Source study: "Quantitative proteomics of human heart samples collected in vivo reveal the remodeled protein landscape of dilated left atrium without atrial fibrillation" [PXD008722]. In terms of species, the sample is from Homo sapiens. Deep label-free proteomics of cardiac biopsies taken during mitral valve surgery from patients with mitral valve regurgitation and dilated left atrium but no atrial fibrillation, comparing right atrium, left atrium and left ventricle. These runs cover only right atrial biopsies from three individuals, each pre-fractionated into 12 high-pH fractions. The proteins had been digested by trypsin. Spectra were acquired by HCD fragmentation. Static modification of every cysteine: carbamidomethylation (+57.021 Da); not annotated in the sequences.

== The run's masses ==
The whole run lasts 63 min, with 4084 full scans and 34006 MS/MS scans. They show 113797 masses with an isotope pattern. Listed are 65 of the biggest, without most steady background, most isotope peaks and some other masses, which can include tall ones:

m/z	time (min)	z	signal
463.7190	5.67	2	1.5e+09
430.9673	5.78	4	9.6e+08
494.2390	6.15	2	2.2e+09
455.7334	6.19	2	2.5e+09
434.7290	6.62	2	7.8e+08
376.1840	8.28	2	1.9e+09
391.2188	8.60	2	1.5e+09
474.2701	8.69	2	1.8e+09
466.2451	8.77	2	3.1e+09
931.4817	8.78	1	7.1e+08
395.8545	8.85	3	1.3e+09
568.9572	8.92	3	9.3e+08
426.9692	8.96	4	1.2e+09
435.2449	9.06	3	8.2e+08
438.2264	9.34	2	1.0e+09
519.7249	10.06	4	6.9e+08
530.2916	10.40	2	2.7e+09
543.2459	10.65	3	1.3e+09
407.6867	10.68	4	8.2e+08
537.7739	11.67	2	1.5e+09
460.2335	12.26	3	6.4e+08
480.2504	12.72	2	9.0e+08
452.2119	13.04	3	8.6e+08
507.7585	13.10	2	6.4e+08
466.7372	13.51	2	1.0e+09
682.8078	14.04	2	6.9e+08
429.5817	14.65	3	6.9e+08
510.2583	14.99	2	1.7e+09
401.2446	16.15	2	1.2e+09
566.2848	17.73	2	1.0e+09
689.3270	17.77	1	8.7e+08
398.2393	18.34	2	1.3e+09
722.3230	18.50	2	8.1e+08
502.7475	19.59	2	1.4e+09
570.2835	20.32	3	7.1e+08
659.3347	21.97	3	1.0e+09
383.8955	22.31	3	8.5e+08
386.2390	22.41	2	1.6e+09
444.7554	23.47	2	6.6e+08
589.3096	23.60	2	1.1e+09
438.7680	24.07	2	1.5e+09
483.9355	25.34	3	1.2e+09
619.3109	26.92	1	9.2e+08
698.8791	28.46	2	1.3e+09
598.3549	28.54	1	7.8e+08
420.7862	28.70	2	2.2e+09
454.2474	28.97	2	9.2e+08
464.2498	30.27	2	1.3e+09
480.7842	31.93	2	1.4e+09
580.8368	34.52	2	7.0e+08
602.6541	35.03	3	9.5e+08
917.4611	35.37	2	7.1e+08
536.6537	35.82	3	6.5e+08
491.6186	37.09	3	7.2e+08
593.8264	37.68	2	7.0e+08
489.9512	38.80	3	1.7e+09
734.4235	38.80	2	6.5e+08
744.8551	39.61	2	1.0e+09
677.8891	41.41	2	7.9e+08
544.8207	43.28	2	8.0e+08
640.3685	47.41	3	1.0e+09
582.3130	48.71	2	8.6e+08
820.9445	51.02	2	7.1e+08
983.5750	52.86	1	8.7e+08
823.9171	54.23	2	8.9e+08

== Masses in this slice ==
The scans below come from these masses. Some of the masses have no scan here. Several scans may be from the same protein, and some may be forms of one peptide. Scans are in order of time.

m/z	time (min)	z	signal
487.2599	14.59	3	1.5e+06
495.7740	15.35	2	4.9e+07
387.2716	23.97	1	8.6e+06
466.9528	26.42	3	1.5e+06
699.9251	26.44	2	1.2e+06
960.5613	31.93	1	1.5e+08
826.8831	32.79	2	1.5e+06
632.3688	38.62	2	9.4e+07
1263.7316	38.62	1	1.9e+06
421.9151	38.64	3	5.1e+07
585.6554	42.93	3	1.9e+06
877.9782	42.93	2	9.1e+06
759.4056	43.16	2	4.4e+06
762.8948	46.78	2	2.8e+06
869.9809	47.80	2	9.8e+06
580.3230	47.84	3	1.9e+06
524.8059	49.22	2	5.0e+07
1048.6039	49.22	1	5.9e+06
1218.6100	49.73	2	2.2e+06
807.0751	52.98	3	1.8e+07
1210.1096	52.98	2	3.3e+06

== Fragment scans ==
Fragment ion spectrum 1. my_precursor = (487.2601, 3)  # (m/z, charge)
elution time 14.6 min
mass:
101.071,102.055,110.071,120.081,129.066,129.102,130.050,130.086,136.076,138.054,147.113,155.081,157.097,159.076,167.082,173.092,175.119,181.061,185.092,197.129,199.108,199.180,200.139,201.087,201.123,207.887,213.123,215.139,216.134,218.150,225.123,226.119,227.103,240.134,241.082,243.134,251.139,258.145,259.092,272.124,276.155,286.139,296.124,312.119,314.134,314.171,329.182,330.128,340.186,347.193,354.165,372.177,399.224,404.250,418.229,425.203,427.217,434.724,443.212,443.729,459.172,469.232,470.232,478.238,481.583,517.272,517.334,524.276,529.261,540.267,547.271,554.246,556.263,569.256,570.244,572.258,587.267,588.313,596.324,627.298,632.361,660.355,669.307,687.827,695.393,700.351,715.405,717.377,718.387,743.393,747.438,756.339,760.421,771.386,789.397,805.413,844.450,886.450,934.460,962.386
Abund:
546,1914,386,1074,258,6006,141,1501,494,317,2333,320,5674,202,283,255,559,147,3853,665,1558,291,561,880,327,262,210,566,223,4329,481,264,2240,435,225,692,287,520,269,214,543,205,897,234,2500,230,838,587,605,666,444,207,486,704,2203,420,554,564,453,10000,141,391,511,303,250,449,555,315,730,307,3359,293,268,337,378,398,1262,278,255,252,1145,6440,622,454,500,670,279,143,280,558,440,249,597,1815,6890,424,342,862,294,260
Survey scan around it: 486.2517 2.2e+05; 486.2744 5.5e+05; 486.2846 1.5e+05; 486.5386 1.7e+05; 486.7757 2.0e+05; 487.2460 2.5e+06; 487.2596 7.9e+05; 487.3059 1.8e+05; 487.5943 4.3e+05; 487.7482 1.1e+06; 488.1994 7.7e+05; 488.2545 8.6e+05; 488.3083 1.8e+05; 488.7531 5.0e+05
Likeliest peptide: KAEEELQDIKEK
How sure: probable
Other contenders: none
Source protein: Filamin A-interacting protein 1-like (FILIP1L, Q4L180)
Fragment matches: imm(Q) at 101.07 | imm(E) at 102.06 | y1-H2O at 129.10 | y1-NH3 at 130.09 | y1 at 147.11 | b2 at 200.14 | y2-H2O at 258.15 | y2 at 276.16 | b3 at 329.18 | y3 at 404.25 | parent-NH3+++ at 481.58 | y4 at 517.33 | b5-H2O at 569.26 | b5-NH3 at 570.24 | b5 at 587.27 | y5 at 632.36 | b6 at 700.35 | y6-NH3 at 743.39 | y6 at 760.42

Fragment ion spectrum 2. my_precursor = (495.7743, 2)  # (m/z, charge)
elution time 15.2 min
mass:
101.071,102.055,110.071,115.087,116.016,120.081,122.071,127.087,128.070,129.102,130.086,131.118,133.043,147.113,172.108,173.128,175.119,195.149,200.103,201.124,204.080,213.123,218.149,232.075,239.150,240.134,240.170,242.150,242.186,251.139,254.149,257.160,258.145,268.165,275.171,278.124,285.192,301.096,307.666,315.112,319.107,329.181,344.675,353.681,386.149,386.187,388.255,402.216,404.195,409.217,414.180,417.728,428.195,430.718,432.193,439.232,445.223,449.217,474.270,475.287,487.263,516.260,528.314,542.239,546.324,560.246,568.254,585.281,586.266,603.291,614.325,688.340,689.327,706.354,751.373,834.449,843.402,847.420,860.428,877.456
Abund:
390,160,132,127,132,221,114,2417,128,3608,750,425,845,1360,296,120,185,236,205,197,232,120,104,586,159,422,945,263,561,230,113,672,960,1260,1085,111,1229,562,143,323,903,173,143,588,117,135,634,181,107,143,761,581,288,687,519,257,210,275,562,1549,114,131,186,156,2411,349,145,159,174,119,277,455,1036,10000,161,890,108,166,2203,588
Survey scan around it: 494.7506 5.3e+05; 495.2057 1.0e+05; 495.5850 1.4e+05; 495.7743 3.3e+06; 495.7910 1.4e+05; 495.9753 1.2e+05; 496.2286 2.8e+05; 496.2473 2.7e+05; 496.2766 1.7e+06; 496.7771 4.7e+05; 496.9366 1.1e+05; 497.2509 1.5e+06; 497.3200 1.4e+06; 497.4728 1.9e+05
Likeliest peptide: KLQM(+15.99)GQAAK
How sure: uncertain
Other contenders: LKQM(+15.99)GQAAK, outside chance
Source protein: Alanine--tRNA ligase, mitochondrial (AARS2, Q5JTZ9), if the peptide is right
Fragment matches for the leading candidate: imm(Q) at 101.07 | y1-H2O at 129.10 | y1-NH3 at 130.09 | y1 at 147.11 | y2-NH3 at 201.12 | y2 at 218.15 | b2 at 242.19 | y5 at 474.27 | parent-NH3++ at 487.26

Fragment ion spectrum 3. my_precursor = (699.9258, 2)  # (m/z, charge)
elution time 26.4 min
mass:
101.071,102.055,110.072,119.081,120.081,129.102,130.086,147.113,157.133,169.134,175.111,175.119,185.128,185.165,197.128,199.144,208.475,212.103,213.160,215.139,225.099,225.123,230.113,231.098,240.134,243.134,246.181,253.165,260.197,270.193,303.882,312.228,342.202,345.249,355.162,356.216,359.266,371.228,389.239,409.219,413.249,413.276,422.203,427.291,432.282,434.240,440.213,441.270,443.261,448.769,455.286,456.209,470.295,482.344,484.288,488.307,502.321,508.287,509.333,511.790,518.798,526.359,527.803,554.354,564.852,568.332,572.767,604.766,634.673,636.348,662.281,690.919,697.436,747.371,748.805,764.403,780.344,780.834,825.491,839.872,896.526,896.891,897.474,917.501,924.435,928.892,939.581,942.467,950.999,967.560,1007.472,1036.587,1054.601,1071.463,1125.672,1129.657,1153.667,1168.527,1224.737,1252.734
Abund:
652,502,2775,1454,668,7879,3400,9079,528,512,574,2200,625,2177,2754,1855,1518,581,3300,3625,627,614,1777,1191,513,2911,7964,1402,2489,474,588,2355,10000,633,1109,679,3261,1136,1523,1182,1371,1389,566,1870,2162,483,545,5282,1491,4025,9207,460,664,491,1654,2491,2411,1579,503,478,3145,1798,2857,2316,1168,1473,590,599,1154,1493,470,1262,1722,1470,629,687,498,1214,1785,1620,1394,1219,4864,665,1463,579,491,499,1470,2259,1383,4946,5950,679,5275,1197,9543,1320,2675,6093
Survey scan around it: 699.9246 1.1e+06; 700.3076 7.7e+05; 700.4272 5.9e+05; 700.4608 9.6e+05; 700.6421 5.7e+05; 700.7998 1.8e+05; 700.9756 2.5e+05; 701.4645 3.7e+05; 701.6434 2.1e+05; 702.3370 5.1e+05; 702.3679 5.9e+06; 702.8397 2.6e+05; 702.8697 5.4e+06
Likeliest peptide: IRVLSQQAASVVK
How sure: secure
Other contenders: none
Source protein: Adenylosuccinate lyase (ADSL, P30566)
Fragment matches: imm(Q) at 101.07 | y1-H2O at 129.10 | y1-NH3 at 130.09 | y1 at 147.11 | int AAS-H2O at 212.10 | int AAS at 230.11 | y2 at 246.18 | b2-NH3 at 253.17 | b2 at 270.19 | y3 at 345.25 | b7++ at 413.25 | y4 at 432.28 | b8++ at 448.77 | b4 at 482.34 | b9++ at 484.29 | b10-H2O++ at 518.80 | b10++ at 527.80 | b11-H2O++ at 568.33 | parent-H2O++ at 690.92 | b6 at 697.44 | b7 at 825.49 | b8 at 896.53 | y9 at 917.50 | b9 at 967.56 | b10-H2O at 1036.59 | b10 at 1054.60 | a11 at 1125.67 | y11 at 1129.66 | b11 at 1153.67 | a12 at 1224.74 | b12 at 1252.73

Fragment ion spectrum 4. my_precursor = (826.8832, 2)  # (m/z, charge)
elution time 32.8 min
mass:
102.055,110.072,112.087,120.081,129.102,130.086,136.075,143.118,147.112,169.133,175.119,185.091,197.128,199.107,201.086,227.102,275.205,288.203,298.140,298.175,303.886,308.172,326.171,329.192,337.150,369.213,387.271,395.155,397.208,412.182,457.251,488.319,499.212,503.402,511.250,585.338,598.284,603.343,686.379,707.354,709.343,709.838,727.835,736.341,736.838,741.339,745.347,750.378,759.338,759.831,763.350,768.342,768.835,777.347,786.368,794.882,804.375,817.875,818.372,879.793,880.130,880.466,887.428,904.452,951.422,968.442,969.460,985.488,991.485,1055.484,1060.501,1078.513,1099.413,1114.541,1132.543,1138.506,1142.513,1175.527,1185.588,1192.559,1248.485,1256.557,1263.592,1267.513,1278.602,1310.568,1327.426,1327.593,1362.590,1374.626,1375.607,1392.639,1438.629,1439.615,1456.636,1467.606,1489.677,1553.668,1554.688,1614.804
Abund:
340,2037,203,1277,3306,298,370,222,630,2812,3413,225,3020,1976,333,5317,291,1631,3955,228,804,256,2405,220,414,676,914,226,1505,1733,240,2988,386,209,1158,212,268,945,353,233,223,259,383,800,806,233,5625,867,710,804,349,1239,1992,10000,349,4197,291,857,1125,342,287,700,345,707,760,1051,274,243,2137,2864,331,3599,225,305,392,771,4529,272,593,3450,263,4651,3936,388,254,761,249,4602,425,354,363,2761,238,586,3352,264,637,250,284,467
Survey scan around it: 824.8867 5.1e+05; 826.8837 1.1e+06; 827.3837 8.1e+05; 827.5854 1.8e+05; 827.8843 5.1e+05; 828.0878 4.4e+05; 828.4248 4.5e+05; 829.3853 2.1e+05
Likeliest peptide: VPEANSSW(+31.99)M(+15.99)DTVIR
How sure: probable
Other contenders: none
Source protein: Dihydrolipoyllysine-residue acetyltransferase component of pyruvate dehydrogenase complex, mitochondrial (DLAT, P10515)
Fragment matches: imm(E) at 102.06 | imm(R-NH3) at 112.09 | a2 at 169.13 | y1 at 175.12 | b2 at 197.13 | int PE-CO at 199.11 | int EA at 201.09 | int PE at 227.10 | y2 at 288.20 | int PEA at 298.14 | a3 at 298.18 | b3 at 326.17 | a4 at 369.21 | y3 at 387.27 | b4 at 397.21 | int PEAN at 412.18 | y4 at 488.32 | int PEANS at 499.21 | b5 at 511.25 | y5-H2O at 585.34 | b6 at 598.28 | y5 at 603.34 | y6-CH4SO at 686.38 | y13-CH4SO++ at 745.35 | y6 at 750.38 | y13-H2O++ at 768.34 | y13-NH3++ at 768.84 | y13++ at 777.35 | parent-CH4SO++ at 794.88 | parent-H2O++ at 817.88 | parent-NH3++ at 818.37 | y7-CH4SO at 904.45 | y7-NH3 at 951.42 | y7 at 968.44 | y8-CH4SO at 991.49 | y8 at 1055.48 | y9-CH4SO at 1078.51 | y9 at 1142.51 | y10-CH4SO at 1192.56 | b11-H2O at 1248.49 | y10 at 1256.56 | y11-CH4SO at 1263.59 | y11-NH3 at 1310.57 | y11 at 1327.59 | y12-CH4SO at 1392.64 | y12-H2O at 1438.63 | y12-NH3 at 1439.62 | y12 at 1456.64

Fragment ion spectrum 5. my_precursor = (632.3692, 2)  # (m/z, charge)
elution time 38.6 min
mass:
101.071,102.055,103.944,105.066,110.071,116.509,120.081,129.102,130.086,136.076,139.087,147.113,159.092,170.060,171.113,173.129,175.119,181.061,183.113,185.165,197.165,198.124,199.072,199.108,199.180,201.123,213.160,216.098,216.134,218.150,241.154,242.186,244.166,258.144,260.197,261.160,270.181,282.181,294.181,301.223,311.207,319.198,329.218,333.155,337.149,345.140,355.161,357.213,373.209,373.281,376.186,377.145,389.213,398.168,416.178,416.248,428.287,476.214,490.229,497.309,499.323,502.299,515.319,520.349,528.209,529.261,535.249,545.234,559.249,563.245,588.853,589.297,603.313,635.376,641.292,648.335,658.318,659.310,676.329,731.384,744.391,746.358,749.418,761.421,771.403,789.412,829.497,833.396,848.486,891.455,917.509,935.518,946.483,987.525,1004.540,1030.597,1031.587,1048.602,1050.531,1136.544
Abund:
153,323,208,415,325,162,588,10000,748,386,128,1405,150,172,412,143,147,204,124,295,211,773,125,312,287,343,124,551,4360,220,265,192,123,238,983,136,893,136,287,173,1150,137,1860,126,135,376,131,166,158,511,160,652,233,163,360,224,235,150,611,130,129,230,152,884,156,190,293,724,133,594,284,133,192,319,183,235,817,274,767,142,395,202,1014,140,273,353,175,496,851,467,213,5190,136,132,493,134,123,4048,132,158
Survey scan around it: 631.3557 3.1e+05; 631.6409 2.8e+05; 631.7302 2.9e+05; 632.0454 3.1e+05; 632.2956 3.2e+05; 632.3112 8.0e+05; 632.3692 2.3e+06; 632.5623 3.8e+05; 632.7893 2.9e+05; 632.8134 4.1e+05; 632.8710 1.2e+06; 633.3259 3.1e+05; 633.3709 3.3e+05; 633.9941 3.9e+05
Likeliest peptide: SKISVNDFIIK
How sure: secure
Other contenders: none
Source protein: Dihydrolipoyllysine-residue acetyltransferase component of pyruvate dehydrogenase complex, mitochondrial (DLAT, P10515)
Fragment matches: imm(F) at 120.08 | y1-H2O at 129.10 | y1-NH3 at 130.09 | y1 at 147.11 | int IS-CO at 173.13 | int IS-H2O at 183.11 | b2-H2O at 198.12 | b2-NH3 at 199.11 | int IS at 201.12 | b2 at 216.13 | y2-H2O at 242.19 | y2 at 260.20 | int FI at 261.16 | a3 at 301.22 | b3-H2O at 311.21 | b3 at 329.22 | y3 at 373.28 | int DFI at 376.19 | int NDF at 377.15 | int SVND at 416.18 | b4 at 416.25 | int KISV at 428.29 | int VNDF at 476.21 | int NDFI at 490.23 | b5-H2O at 497.31 | b5 at 515.32 | y4 at 520.35 | y10++ at 588.85 | y5 at 635.38 | b7 at 744.39 | y6 at 749.42 | y7 at 848.49 | b8 at 891.46 | y8-H2O at 917.51 | y8 at 935.52 | b9 at 1004.54 | y9-H2O at 1030.60 | y9 at 1048.60

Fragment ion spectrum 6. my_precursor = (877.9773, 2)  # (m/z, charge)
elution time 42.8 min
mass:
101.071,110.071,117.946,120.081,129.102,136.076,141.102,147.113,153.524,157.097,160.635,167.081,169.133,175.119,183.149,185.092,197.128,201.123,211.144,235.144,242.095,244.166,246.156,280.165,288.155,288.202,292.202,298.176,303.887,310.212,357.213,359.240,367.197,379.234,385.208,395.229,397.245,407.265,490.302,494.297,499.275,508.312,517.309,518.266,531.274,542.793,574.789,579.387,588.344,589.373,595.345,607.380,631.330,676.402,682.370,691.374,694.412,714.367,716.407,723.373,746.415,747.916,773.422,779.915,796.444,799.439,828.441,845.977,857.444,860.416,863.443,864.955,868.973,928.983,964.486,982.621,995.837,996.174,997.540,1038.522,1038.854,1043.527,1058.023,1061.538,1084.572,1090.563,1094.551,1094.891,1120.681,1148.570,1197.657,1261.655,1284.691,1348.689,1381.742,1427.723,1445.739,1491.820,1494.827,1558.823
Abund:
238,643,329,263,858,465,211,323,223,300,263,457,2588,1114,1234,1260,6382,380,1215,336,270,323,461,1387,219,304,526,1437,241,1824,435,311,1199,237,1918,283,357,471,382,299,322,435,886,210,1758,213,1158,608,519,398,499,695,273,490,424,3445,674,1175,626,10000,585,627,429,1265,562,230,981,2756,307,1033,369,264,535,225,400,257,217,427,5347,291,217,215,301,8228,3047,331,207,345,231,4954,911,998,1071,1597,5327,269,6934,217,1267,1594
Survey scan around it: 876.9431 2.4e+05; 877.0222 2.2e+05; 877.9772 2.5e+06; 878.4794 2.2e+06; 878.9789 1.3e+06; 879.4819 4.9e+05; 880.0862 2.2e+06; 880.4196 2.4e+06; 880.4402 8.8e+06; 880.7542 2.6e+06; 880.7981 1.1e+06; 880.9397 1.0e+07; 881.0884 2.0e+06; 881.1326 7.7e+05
Likeliest peptide: VPLPSLSPTM(+15.99)QAGTIAR
How sure: secure
Other contenders: none
Source protein: Dihydrolipoyllysine-residue acetyltransferase component of pyruvate dehydrogenase complex, mitochondrial (DLAT, P10515)
Fragment matches: imm(Q) at 101.07 | int PS-CO at 157.10 | int PS-H2O at 167.08 | a2 at 169.13 | y1 at 175.12 | int PL-CO at 183.15 | int PS at 185.09 | b2 at 197.13 | int SL at 201.12 | int PL at 211.14 | y2 at 246.16 | int LPS-H2O at 280.17 | int SLS at 288.16 | b3-H2O at 292.20 | int LPS at 298.18 | b3 at 310.21 | y3 at 359.24 | int PSLS at 385.21 | int PLPS at 395.23 | b4 at 407.27 | b5 at 494.30 | y10-CH4SO++ at 499.28 | int PLPSL at 508.31 | y5 at 517.31 | y10++ at 531.27 | y11-CH4SO++ at 542.79 | y11++ at 574.79 | a6 at 579.39 | y6 at 588.34 | b6-H2O at 589.37 | int PLPSLS at 595.35 | b6 at 607.38 | y12++ at 631.33 | b7-H2O at 676.40 | y14-CH4SO++ at 691.37 | b7 at 694.41 | y14-H2O++ at 714.37 | y7 at 716.41 | y14++ at 723.37 | y15-CH4SO++ at 747.92 | y15++ at 779.92 | y16-CH4SO++ at 796.44 | y8-CH4SO at 799.44 | y16++ at 828.44 | parent-CH4SO++ at 845.98 | y8 at 863.44 | parent-H2O++ at 868.97 | y9 at 964.49 | y10-CH4SO at 997.54 | y10-H2O at 1043.53 | y10 at 1061.54 | y11-CH4SO at 1084.57 | y11 at 1148.57 | y12-CH4SO at 1197.66 | y12 at 1261.66 | y13-CH4SO at 1284.69 | y13 at 1348.69 | y14-CH4SO at 1381.74 | y14-H2O at 1427.72 | y14 at 1445.74 | y15-CH4SO at 1494.83 | y15 at 1558.82

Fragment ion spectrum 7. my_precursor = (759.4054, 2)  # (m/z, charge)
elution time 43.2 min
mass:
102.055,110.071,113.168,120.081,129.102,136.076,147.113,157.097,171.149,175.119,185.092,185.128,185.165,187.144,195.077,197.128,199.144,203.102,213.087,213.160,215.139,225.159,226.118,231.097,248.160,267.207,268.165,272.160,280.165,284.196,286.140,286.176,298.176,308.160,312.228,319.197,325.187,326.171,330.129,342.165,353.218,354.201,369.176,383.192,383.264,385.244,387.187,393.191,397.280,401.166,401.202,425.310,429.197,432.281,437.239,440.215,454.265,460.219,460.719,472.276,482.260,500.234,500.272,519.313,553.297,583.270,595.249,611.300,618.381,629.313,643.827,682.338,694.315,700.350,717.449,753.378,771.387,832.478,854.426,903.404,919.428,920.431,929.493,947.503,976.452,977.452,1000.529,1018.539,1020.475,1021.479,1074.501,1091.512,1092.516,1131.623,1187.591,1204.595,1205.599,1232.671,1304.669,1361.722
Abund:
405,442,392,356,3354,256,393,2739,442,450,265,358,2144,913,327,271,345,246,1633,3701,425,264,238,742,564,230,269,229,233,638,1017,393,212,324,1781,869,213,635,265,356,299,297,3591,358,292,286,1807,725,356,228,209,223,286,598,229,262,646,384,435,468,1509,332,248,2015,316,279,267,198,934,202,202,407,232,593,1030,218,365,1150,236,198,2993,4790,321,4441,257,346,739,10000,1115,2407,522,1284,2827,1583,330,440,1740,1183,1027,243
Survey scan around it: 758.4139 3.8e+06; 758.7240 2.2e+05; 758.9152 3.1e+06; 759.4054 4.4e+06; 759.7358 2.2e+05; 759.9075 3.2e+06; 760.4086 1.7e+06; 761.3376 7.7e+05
Likeliest peptide: GVETIAN(+0.98)DVVSLATK
How sure: secure
Other contenders: none
Source protein: Dihydrolipoyllysine-residue acetyltransferase component of pyruvate dehydrogenase complex, mitochondrial (DLAT, P10515)
Fragment matches: imm(E) at 102.06 | a2 at 129.10 | y1 at 147.11 | b2 at 157.10 | int VV-CO at 171.15 | int IA at 185.13 | int TI-CO at 187.14 | int TI-H2O at 197.13 | int VV at 199.14 | int ET-CO at 203.10 | int ET-H2O at 213.09 | int TI at 215.14 | int ET at 231.10 | y2 at 248.16 | int TIA-H2O at 268.17 | int SLA at 272.16 | b3 at 286.14 | int TIA at 286.18 | y3 at 319.20 | int N(+0.98)DV at 330.13 | b4-H2O at 369.18 | b4 at 387.19 | int AN(+0.98)DV at 401.17 | int TIAN(+0.98) at 401.20 | int N(+0.98)DVV at 429.20 | y4 at 432.28 | a5 at 472.28 | b5-H2O at 482.26 | b5 at 500.27 | y5 at 519.31 | b6-H2O at 553.30 | y6 at 618.38 | y7 at 717.45 | y8 at 832.48 | y9-H2O at 929.49 | y9 at 947.50 | y10-H2O at 1000.53 | y10 at 1018.54 | y11 at 1131.62 | y12 at 1232.67 | y13 at 1361.72

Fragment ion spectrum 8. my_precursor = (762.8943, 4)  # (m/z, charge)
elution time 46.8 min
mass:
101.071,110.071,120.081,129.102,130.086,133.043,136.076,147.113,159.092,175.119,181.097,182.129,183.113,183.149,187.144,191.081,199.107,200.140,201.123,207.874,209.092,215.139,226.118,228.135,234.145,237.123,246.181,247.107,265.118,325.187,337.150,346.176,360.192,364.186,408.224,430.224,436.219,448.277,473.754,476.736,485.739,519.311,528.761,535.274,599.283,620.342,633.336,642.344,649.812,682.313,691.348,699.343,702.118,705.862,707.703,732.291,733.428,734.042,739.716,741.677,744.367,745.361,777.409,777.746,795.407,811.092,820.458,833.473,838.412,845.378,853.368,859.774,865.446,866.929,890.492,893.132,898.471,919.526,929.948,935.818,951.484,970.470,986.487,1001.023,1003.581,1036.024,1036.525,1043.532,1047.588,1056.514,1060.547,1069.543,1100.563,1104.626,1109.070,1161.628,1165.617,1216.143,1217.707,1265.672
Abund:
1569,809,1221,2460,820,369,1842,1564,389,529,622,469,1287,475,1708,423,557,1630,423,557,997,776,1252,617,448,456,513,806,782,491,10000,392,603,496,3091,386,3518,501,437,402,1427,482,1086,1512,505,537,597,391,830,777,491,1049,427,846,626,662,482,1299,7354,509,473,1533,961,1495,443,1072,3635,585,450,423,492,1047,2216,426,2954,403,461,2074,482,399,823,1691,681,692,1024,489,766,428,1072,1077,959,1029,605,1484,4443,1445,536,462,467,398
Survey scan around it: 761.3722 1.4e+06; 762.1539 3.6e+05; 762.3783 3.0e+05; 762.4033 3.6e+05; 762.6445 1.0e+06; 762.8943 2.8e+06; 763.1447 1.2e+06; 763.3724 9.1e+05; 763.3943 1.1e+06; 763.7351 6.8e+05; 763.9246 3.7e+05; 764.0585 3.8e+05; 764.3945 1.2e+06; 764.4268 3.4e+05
Likeliest peptide: no peptide assigned
Some peaks fit a peptide that may have been co-isolated: SGPHPPATPQVLTIGSQVATLSK, 3+, precursor 762.75. Ions: y1 at 147.11 | y2 at 234.15 | y4 at 448.28 | y5 at 519.31 | b8 at 745.36 | y8 at 833.47 | y9 at 890.49 | b10 at 970.47 | y10 at 1003.58 | b11 at 1069.54 | y11 at 1104.63 | y12 at 1217.71

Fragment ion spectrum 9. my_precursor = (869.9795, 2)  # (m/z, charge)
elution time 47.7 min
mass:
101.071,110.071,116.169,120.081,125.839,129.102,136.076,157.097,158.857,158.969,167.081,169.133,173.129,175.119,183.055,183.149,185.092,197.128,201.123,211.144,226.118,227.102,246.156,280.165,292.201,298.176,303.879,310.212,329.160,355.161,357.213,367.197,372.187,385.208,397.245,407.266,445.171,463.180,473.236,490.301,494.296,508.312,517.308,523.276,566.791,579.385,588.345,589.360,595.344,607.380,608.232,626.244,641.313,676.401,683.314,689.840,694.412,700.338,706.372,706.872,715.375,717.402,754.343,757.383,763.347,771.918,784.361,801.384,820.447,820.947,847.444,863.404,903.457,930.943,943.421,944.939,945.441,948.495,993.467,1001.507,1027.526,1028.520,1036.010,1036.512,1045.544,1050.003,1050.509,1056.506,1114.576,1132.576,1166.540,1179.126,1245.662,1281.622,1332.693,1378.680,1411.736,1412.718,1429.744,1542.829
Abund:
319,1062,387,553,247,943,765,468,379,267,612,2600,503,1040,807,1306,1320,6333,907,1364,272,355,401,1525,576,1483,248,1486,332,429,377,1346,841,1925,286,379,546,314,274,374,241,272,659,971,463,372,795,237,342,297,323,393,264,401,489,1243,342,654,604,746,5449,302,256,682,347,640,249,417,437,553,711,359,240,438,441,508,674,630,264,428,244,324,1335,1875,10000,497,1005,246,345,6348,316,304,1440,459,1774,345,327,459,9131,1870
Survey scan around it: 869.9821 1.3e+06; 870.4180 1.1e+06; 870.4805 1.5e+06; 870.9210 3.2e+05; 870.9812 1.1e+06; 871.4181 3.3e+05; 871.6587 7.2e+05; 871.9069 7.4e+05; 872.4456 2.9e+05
Against scan 6, the neutral mass is about 16.00 Da lighter. The peaks in common include that scan's b4, b5, b6, b7, y1, y2, y5 and y6. Shifted by that mass, divided by the ion's charge: that scan's y8 to 847.44, y9 to 948.50, y10 to 1045.54, y10++ to 523.28, y11 to 1132.58.
Likeliest peptide: VPLPSLSPTMQAGTIAR
How sure: secure
Other contenders: none
Source protein: Dihydrolipoyllysine-residue acetyltransferase component of pyruvate dehydrogenase complex, mitochondrial (DLAT, P10515)
Fragment matches: imm(Q) at 101.07 | int PS-CO at 157.10 | int PS-H2O at 167.08 | a2 at 169.13 | int SL-CO at 173.13 | y1 at 175.12 | int PL-CO at 183.15 | int PS at 185.09 | b2 at 197.13 | int SL at 201.12 | int PL at 211.14 | y2 at 246.16 | int LPS-H2O at 280.17 | b3-H2O at 292.20 | int LPS at 298.18 | b3 at 310.21 | int PSLS at 385.21 | b4 at 407.27 | b5 at 494.30 | int PLPSL at 508.31 | y5 at 517.31 | y10++ at 523.28 | y11++ at 566.79 | a6 at 579.39 | y6 at 588.35 | int PLPSLS at 595.34 | b6 at 607.38 | b7-H2O at 676.40 | b7 at 694.41 | y14-H2O++ at 706.37 | y14-H2O++ 13C at 706.87 | y14++ at 715.38 | y15++ at 771.92 | y16++ at 820.45 | y16++ 13C at 820.95 | y8 at 847.44 | y9 at 948.50 | y10-H2O at 1027.53 | y10-NH3 at 1028.52 | y10 at 1045.54 | y11-H2O at 1114.58 | y11 at 1132.58 | y12 at 1245.66 | y13 at 1332.69 | y14-H2O at 1411.74 | y14-NH3 at 1412.72 | y14 at 1429.74 | y15 at 1542.83

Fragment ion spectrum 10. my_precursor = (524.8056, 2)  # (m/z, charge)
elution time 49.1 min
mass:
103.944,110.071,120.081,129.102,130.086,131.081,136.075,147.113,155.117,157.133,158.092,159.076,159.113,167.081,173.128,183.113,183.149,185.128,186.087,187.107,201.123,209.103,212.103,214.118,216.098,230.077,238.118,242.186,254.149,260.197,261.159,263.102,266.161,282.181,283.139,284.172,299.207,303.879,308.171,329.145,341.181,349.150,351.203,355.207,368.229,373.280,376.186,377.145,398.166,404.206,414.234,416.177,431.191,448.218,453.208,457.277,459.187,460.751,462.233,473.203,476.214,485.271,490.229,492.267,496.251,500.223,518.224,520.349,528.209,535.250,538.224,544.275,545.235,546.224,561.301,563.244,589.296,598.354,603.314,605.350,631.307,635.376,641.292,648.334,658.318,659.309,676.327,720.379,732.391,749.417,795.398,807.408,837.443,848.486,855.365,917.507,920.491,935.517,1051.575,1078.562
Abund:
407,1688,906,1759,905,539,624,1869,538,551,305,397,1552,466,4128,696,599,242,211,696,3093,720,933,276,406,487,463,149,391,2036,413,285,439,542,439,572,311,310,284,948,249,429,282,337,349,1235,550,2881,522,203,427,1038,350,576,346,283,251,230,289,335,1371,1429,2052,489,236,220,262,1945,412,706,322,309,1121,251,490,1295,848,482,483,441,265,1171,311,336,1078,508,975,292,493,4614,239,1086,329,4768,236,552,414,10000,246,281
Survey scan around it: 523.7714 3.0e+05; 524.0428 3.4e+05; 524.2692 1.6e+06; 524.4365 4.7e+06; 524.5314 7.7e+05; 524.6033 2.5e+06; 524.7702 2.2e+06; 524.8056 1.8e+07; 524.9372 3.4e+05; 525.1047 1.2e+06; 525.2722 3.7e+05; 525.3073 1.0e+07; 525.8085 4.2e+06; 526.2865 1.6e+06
Relative to scan 5, this peptide measures about 215.13 Da lighter. The peaks in common include that scan's y1, y2, y3, y4, y5, y6, y7 and y8. Moved by the same mass: scan 5's b4 to 201.12 (b2 here), b8 to 676.33 (b6 here).
Likeliest peptide: ISVNDFIIK
How sure: secure
Other contenders: none
Source protein: Dihydrolipoyllysine-residue acetyltransferase component of pyruvate dehydrogenase complex, mitochondrial (DLAT, P10515)
Fragment matches: imm(F) at 120.08 | y1-H2O at 129.10 | y1-NH3 at 130.09 | y1 at 147.11 | int SV-CO at 159.11 | a2 at 173.13 | b2-H2O at 183.11 | int SV at 187.11 | b2 at 201.12 | int VN at 214.12 | int ND at 230.08 | y2-H2O at 242.19 | y2 at 260.20 | int FI at 261.16 | int DF at 263.10 | b3-H2O at 282.18 | int VND at 329.15 | y3 at 373.28 | int DFI at 376.19 | int NDF at 377.15 | b4 at 414.23 | int SVND at 416.18 | int VNDF at 476.21 | int NDFI at 490.23 | y4 at 520.35 | y5 at 635.38 | a6 at 648.33 | b6-H2O at 658.32 | b6 at 676.33 | y6-NH3 at 732.39 | y6 at 749.42 | y7 at 848.49 | y8-H2O at 917.51 | y8 at 935.52

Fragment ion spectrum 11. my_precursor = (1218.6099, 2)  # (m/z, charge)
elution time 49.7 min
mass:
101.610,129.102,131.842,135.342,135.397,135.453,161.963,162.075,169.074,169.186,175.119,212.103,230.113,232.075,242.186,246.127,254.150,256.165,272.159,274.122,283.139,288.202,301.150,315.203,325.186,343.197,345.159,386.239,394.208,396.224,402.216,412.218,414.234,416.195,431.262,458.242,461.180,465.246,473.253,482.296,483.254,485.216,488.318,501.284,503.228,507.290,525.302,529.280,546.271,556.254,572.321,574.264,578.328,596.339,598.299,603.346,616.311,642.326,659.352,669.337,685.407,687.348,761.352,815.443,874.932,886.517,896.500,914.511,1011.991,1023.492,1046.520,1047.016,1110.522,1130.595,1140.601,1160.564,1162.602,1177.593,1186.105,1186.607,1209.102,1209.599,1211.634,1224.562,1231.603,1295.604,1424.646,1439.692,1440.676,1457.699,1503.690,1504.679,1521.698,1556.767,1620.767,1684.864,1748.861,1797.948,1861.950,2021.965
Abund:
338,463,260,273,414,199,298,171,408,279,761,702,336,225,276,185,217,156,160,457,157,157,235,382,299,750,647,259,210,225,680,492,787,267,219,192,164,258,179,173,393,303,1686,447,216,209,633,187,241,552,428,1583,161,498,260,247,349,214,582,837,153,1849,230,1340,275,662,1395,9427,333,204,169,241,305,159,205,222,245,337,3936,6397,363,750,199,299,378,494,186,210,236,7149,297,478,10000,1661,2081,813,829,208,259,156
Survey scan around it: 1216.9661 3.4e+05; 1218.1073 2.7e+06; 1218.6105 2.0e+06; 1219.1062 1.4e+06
Likeliest peptide: ASALACLKVPEANSSWM(+15.99)DTVIR via the M+1 peak
How sure: probable
Other contenders: ASALACLKVPEANSSW(+15.99)MDTVIR via the M+1 peak, outside chance
Source protein: Dihydrolipoyllysine-residue acetyltransferase component of pyruvate dehydrogenase complex, mitochondrial (DLAT, P10515)
Fragment matches for the leading candidate: y1 at 175.12 | b3-H2O at 212.10 | b3 at 230.11 | int AC at 232.08 | int LK at 242.19 | int CL-CO at 246.13 | int SAL-H2O at 254.15 | int ALA at 256.17 | int SAL at 272.16 | int CL at 274.12 | y2 at 288.20 | a4 at 315.20 | b4-H2O at 325.19 | b4 at 343.20 | int LAC at 345.16 | a5 at 386.24 | b5-H2O at 396.22 | int CLK at 402.22 | b5 at 414.23 | int ALAC at 416.20 | int LACL at 458.24 | int ACLK at 473.25 | y4 at 488.32 | int CLKV at 501.28 | a6 at 546.27 | b6-H2O at 556.25 | b6 at 574.26 | y5 at 603.35 | a7 at 659.35 | b7-H2O at 669.34 | b7 at 687.35 | y13++ at 761.35 | b8 at 815.44 | y15++ at 874.93 | a9 at 886.52 | b9-H2O at 896.50 | b9 at 914.51 | y8 at 1023.49 | y9-CH4SO at 1046.52 | y18++ at 1047.02 | y9 at 1110.52 | b11 at 1140.60 | y10-CH4SO at 1160.56 | parent-CH4SO++ at 1186.11 | parent-CH4SO++ 13C at 1186.61 | parent-H2O++ at 1209.10 | parent-NH3++ at 1209.60 | b12 at 1211.63 | y10 at 1224.56 | y11-CH4SO at 1231.60 | y11 at 1295.60 | y12 at 1424.65 | y13-CH4SO at 1457.70 | y13-H2O at 1503.69 | y13-NH3 at 1504.68 | y13 at 1521.70 | y14-CH4SO at 1556.77 | y14 at 1620.77 | y15-CH4SO at 1684.86 | y15 at 1748.86 | y16-CH4SO at 1797.95 | y16 at 1861.95 | y17 at 2021.97

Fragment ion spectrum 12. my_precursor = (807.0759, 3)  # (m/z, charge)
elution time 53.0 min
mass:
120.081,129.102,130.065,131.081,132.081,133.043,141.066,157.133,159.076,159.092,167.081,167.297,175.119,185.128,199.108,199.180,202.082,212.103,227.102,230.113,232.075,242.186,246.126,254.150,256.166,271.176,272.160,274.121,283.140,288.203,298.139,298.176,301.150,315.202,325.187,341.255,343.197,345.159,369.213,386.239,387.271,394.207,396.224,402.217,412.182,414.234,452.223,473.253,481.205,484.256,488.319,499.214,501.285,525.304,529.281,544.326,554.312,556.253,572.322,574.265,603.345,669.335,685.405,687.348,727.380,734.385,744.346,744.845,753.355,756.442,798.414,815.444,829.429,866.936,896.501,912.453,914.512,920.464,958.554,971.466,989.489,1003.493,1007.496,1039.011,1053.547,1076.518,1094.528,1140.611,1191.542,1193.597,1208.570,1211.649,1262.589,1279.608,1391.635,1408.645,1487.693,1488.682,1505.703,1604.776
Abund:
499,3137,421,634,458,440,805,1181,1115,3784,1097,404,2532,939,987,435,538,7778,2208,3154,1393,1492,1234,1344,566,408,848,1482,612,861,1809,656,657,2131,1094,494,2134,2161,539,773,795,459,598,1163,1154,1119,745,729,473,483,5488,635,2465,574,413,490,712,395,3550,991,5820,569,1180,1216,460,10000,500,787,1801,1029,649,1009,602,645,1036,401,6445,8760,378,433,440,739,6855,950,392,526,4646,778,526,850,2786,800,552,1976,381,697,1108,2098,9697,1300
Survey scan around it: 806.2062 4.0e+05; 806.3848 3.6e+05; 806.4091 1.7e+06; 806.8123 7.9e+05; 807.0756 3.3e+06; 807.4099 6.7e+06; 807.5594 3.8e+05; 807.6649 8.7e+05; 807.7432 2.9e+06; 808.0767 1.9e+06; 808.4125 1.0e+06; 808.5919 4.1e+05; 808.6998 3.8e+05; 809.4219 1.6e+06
Relative to scan 4, the neutral mass is about 766.45 Da heavier. Recurring here: scan 4's y1, y2, y3, y4 and y5.
Likeliest peptide: ASALACLKVPEANSSWMDTVIR
How sure: secure
Other contenders: none
Source protein: Dihydrolipoyllysine-residue acetyltransferase component of pyruvate dehydrogenase complex, mitochondrial (DLAT, P10515)
Fragment matches: a2 at 131.08 | imm(C(cam)) at 133.04 | b2-H2O at 141.07 | int AL-CO at 157.13 | b2 at 159.08 | imm(W) at 159.09 | y1 at 175.12 | int AL at 185.13 | int PE-CO at 199.11 | int NS at 202.08 | b3-H2O at 212.10 | int PE at 227.10 | b3 at 230.11 | int AC at 232.08 | int LK at 242.19 | int CL-CO at 246.13 | int SAL-H2O at 254.15 | int ALA at 256.17 | y2-NH3 at 271.18 | int SAL at 272.16 | int CL at 274.12 | y2 at 288.20 | int PEA at 298.14 | a4 at 315.20 | b4-H2O at 325.19 | int LKV at 341.26 | b4 at 343.20 | int LAC at 345.16 | a5 at 386.24 | y3 at 387.27 | b5-H2O at 396.22 | int CLK at 402.22 | int PEAN at 412.18 | b5 at 414.23 | y7-NH3++ at 452.22 | int ACLK at 473.25 | y4 at 488.32 | int PEANS at 499.21 | int CLKV at 501.29 | b6-H2O at 556.25 | b6 at 574.27 | y5 at 603.35 | b7-H2O at 669.34 | b7 at 687.35 | y6 at 734.39 | y13-H2O++ at 744.35 | y13-NH3++ at 744.85 | y13++ at 753.36 | b8-NH3 at 798.41 | b8 at 815.44 | y15++ at 866.94 | b9-H2O at 896.50 | b9 at 914.51 | y7 at 920.46 | y8-H2O at 989.49 | y17++ at 1003.49 | y8 at 1007.50 | y18++ at 1039.01 | y9-H2O at 1076.52 | y9 at 1094.53 | b11 at 1140.61 | y10-NH3 at 1191.54 | y10 at 1208.57 | b12 at 1211.65 | y11-NH3 at 1262.59 | y11 at 1279.61 | y12-NH3 at 1391.64 | y12 at 1408.65 | y13-H2O at 1487.69 | y13-NH3 at 1488.68 | y13 at 1505.70 | y14 at 1604.78

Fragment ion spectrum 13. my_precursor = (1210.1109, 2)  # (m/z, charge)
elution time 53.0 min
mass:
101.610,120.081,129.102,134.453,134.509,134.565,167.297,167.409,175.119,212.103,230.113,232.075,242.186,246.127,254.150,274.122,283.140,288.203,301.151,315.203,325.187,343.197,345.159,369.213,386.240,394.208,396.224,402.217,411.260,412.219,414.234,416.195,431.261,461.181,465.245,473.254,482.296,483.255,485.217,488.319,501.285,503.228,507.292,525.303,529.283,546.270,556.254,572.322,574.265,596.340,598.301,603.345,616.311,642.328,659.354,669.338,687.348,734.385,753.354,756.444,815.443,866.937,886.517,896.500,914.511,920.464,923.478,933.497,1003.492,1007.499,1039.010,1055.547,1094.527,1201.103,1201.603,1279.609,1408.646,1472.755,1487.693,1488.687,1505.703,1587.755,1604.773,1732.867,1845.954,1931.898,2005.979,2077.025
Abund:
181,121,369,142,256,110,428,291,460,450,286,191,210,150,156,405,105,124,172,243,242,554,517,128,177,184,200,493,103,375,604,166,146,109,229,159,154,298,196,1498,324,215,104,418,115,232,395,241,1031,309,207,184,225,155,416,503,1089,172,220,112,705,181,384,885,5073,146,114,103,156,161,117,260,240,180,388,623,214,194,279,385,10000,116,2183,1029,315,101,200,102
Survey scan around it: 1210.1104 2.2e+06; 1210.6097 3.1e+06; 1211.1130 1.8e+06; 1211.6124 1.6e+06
The same neutral mass as scan 12, at another charge and at about the same time. Recurring here: scan 12's y11, y12, y13, y13++, y14, y15++, y17++ and y18++.
Likeliest peptide: ASALACLKVPEANSSWMDTVIR
How sure: secure
Other contenders: none
Source protein: Dihydrolipoyllysine-residue acetyltransferase component of pyruvate dehydrogenase complex, mitochondrial (DLAT, P10515)
Fragment matches: y1 at 175.12 | b3-H2O at 212.10 | b3 at 230.11 | int AC at 232.08 | int LK at 242.19 | int CL-CO at 246.13 | int CL at 274.12 | y2 at 288.20 | a4 at 315.20 | b4-H2O at 325.19 | b4 at 343.20 | int LAC at 345.16 | a5 at 386.24 | b5-H2O at 396.22 | int CLK at 402.22 | b5 at 414.23 | int ALAC at 416.20 | int ACLK at 473.25 | y4 at 488.32 | int CLKV at 501.29 | a6 at 546.27 | b6-H2O at 556.25 | b6 at 574.27 | y5 at 603.35 | a7 at 659.35 | b7-H2O at 669.34 | b7 at 687.35 | y6 at 734.39 | y13++ at 753.35 | b8 at 815.44 | y15++ at 866.94 | a9 at 886.52 | b9-H2O at 896.50 | b9 at 914.51 | y7 at 920.46 | y16++ at 923.48 | y17++ at 1003.49 | y8 at 1007.50 | y18++ at 1039.01 | y9 at 1094.53 | parent-H2O++ at 1201.10 | parent-NH3++ at 1201.60 | y11 at 1279.61 | y12 at 1408.65 | y13-H2O at 1487.69 | y13-NH3 at 1488.69 | y13 at 1505.70 | y14-NH3 at 1587.76 | y14 at 1604.77 | y15 at 1732.87 | y16 at 1845.95 | b18 at 1931.90 | y17 at 2005.98 | y18 at 2077.03

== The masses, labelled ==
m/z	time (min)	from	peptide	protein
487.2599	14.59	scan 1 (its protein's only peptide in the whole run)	KAEEELQDIKEK	FILIP1L (rests on one peptide)
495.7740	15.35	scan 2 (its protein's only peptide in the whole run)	KLQM(+15.99)GQAAK (only a guess)	AARS2, if the peptide is right (rests on one peptide)
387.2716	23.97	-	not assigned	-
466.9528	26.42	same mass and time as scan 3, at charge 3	IRVLSQQAASVVK	ADSL
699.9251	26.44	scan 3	IRVLSQQAASVVK	ADSL
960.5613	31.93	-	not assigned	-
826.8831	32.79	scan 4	VPEANSSW(+31.99)M(+15.99)DTVIR	DLAT
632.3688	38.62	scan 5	SKISVNDFIIK	DLAT
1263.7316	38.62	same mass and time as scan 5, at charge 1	SKISVNDFIIK	DLAT
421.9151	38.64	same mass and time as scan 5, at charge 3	SKISVNDFIIK	DLAT
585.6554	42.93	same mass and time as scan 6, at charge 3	VPLPSLSPTM(+15.99)QAGTIAR	DLAT
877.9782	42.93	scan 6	VPLPSLSPTM(+15.99)QAGTIAR	DLAT
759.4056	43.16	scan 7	GVETIAN(+0.98)DVVSLATK	DLAT
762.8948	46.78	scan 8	not assigned	-
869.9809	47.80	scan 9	VPLPSLSPTMQAGTIAR	DLAT
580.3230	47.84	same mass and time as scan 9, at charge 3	VPLPSLSPTMQAGTIAR	DLAT
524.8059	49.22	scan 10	ISVNDFIIK	DLAT
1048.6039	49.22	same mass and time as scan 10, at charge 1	ISVNDFIIK	DLAT
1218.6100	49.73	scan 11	ASALACLKVPEANSSWM(+15.99)DTVIR via the M+1 peak (site uncertain)	DLAT
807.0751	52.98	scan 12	ASALACLKVPEANSSWMDTVIR	DLAT
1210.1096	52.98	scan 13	ASALACLKVPEANSSWMDTVIR	DLAT

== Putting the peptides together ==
- Scans 4, 5, 6, 7, 9, 10, 11, 12 and 13: 6 peptides of Dihydrolipoyllysine-residue acetyltransferase component of pyruvate dehydrogenase complex, mitochondrial (DLAT, P10515). These scans cover residues 94-110, 472-504 and 533-547 of its 647 residues.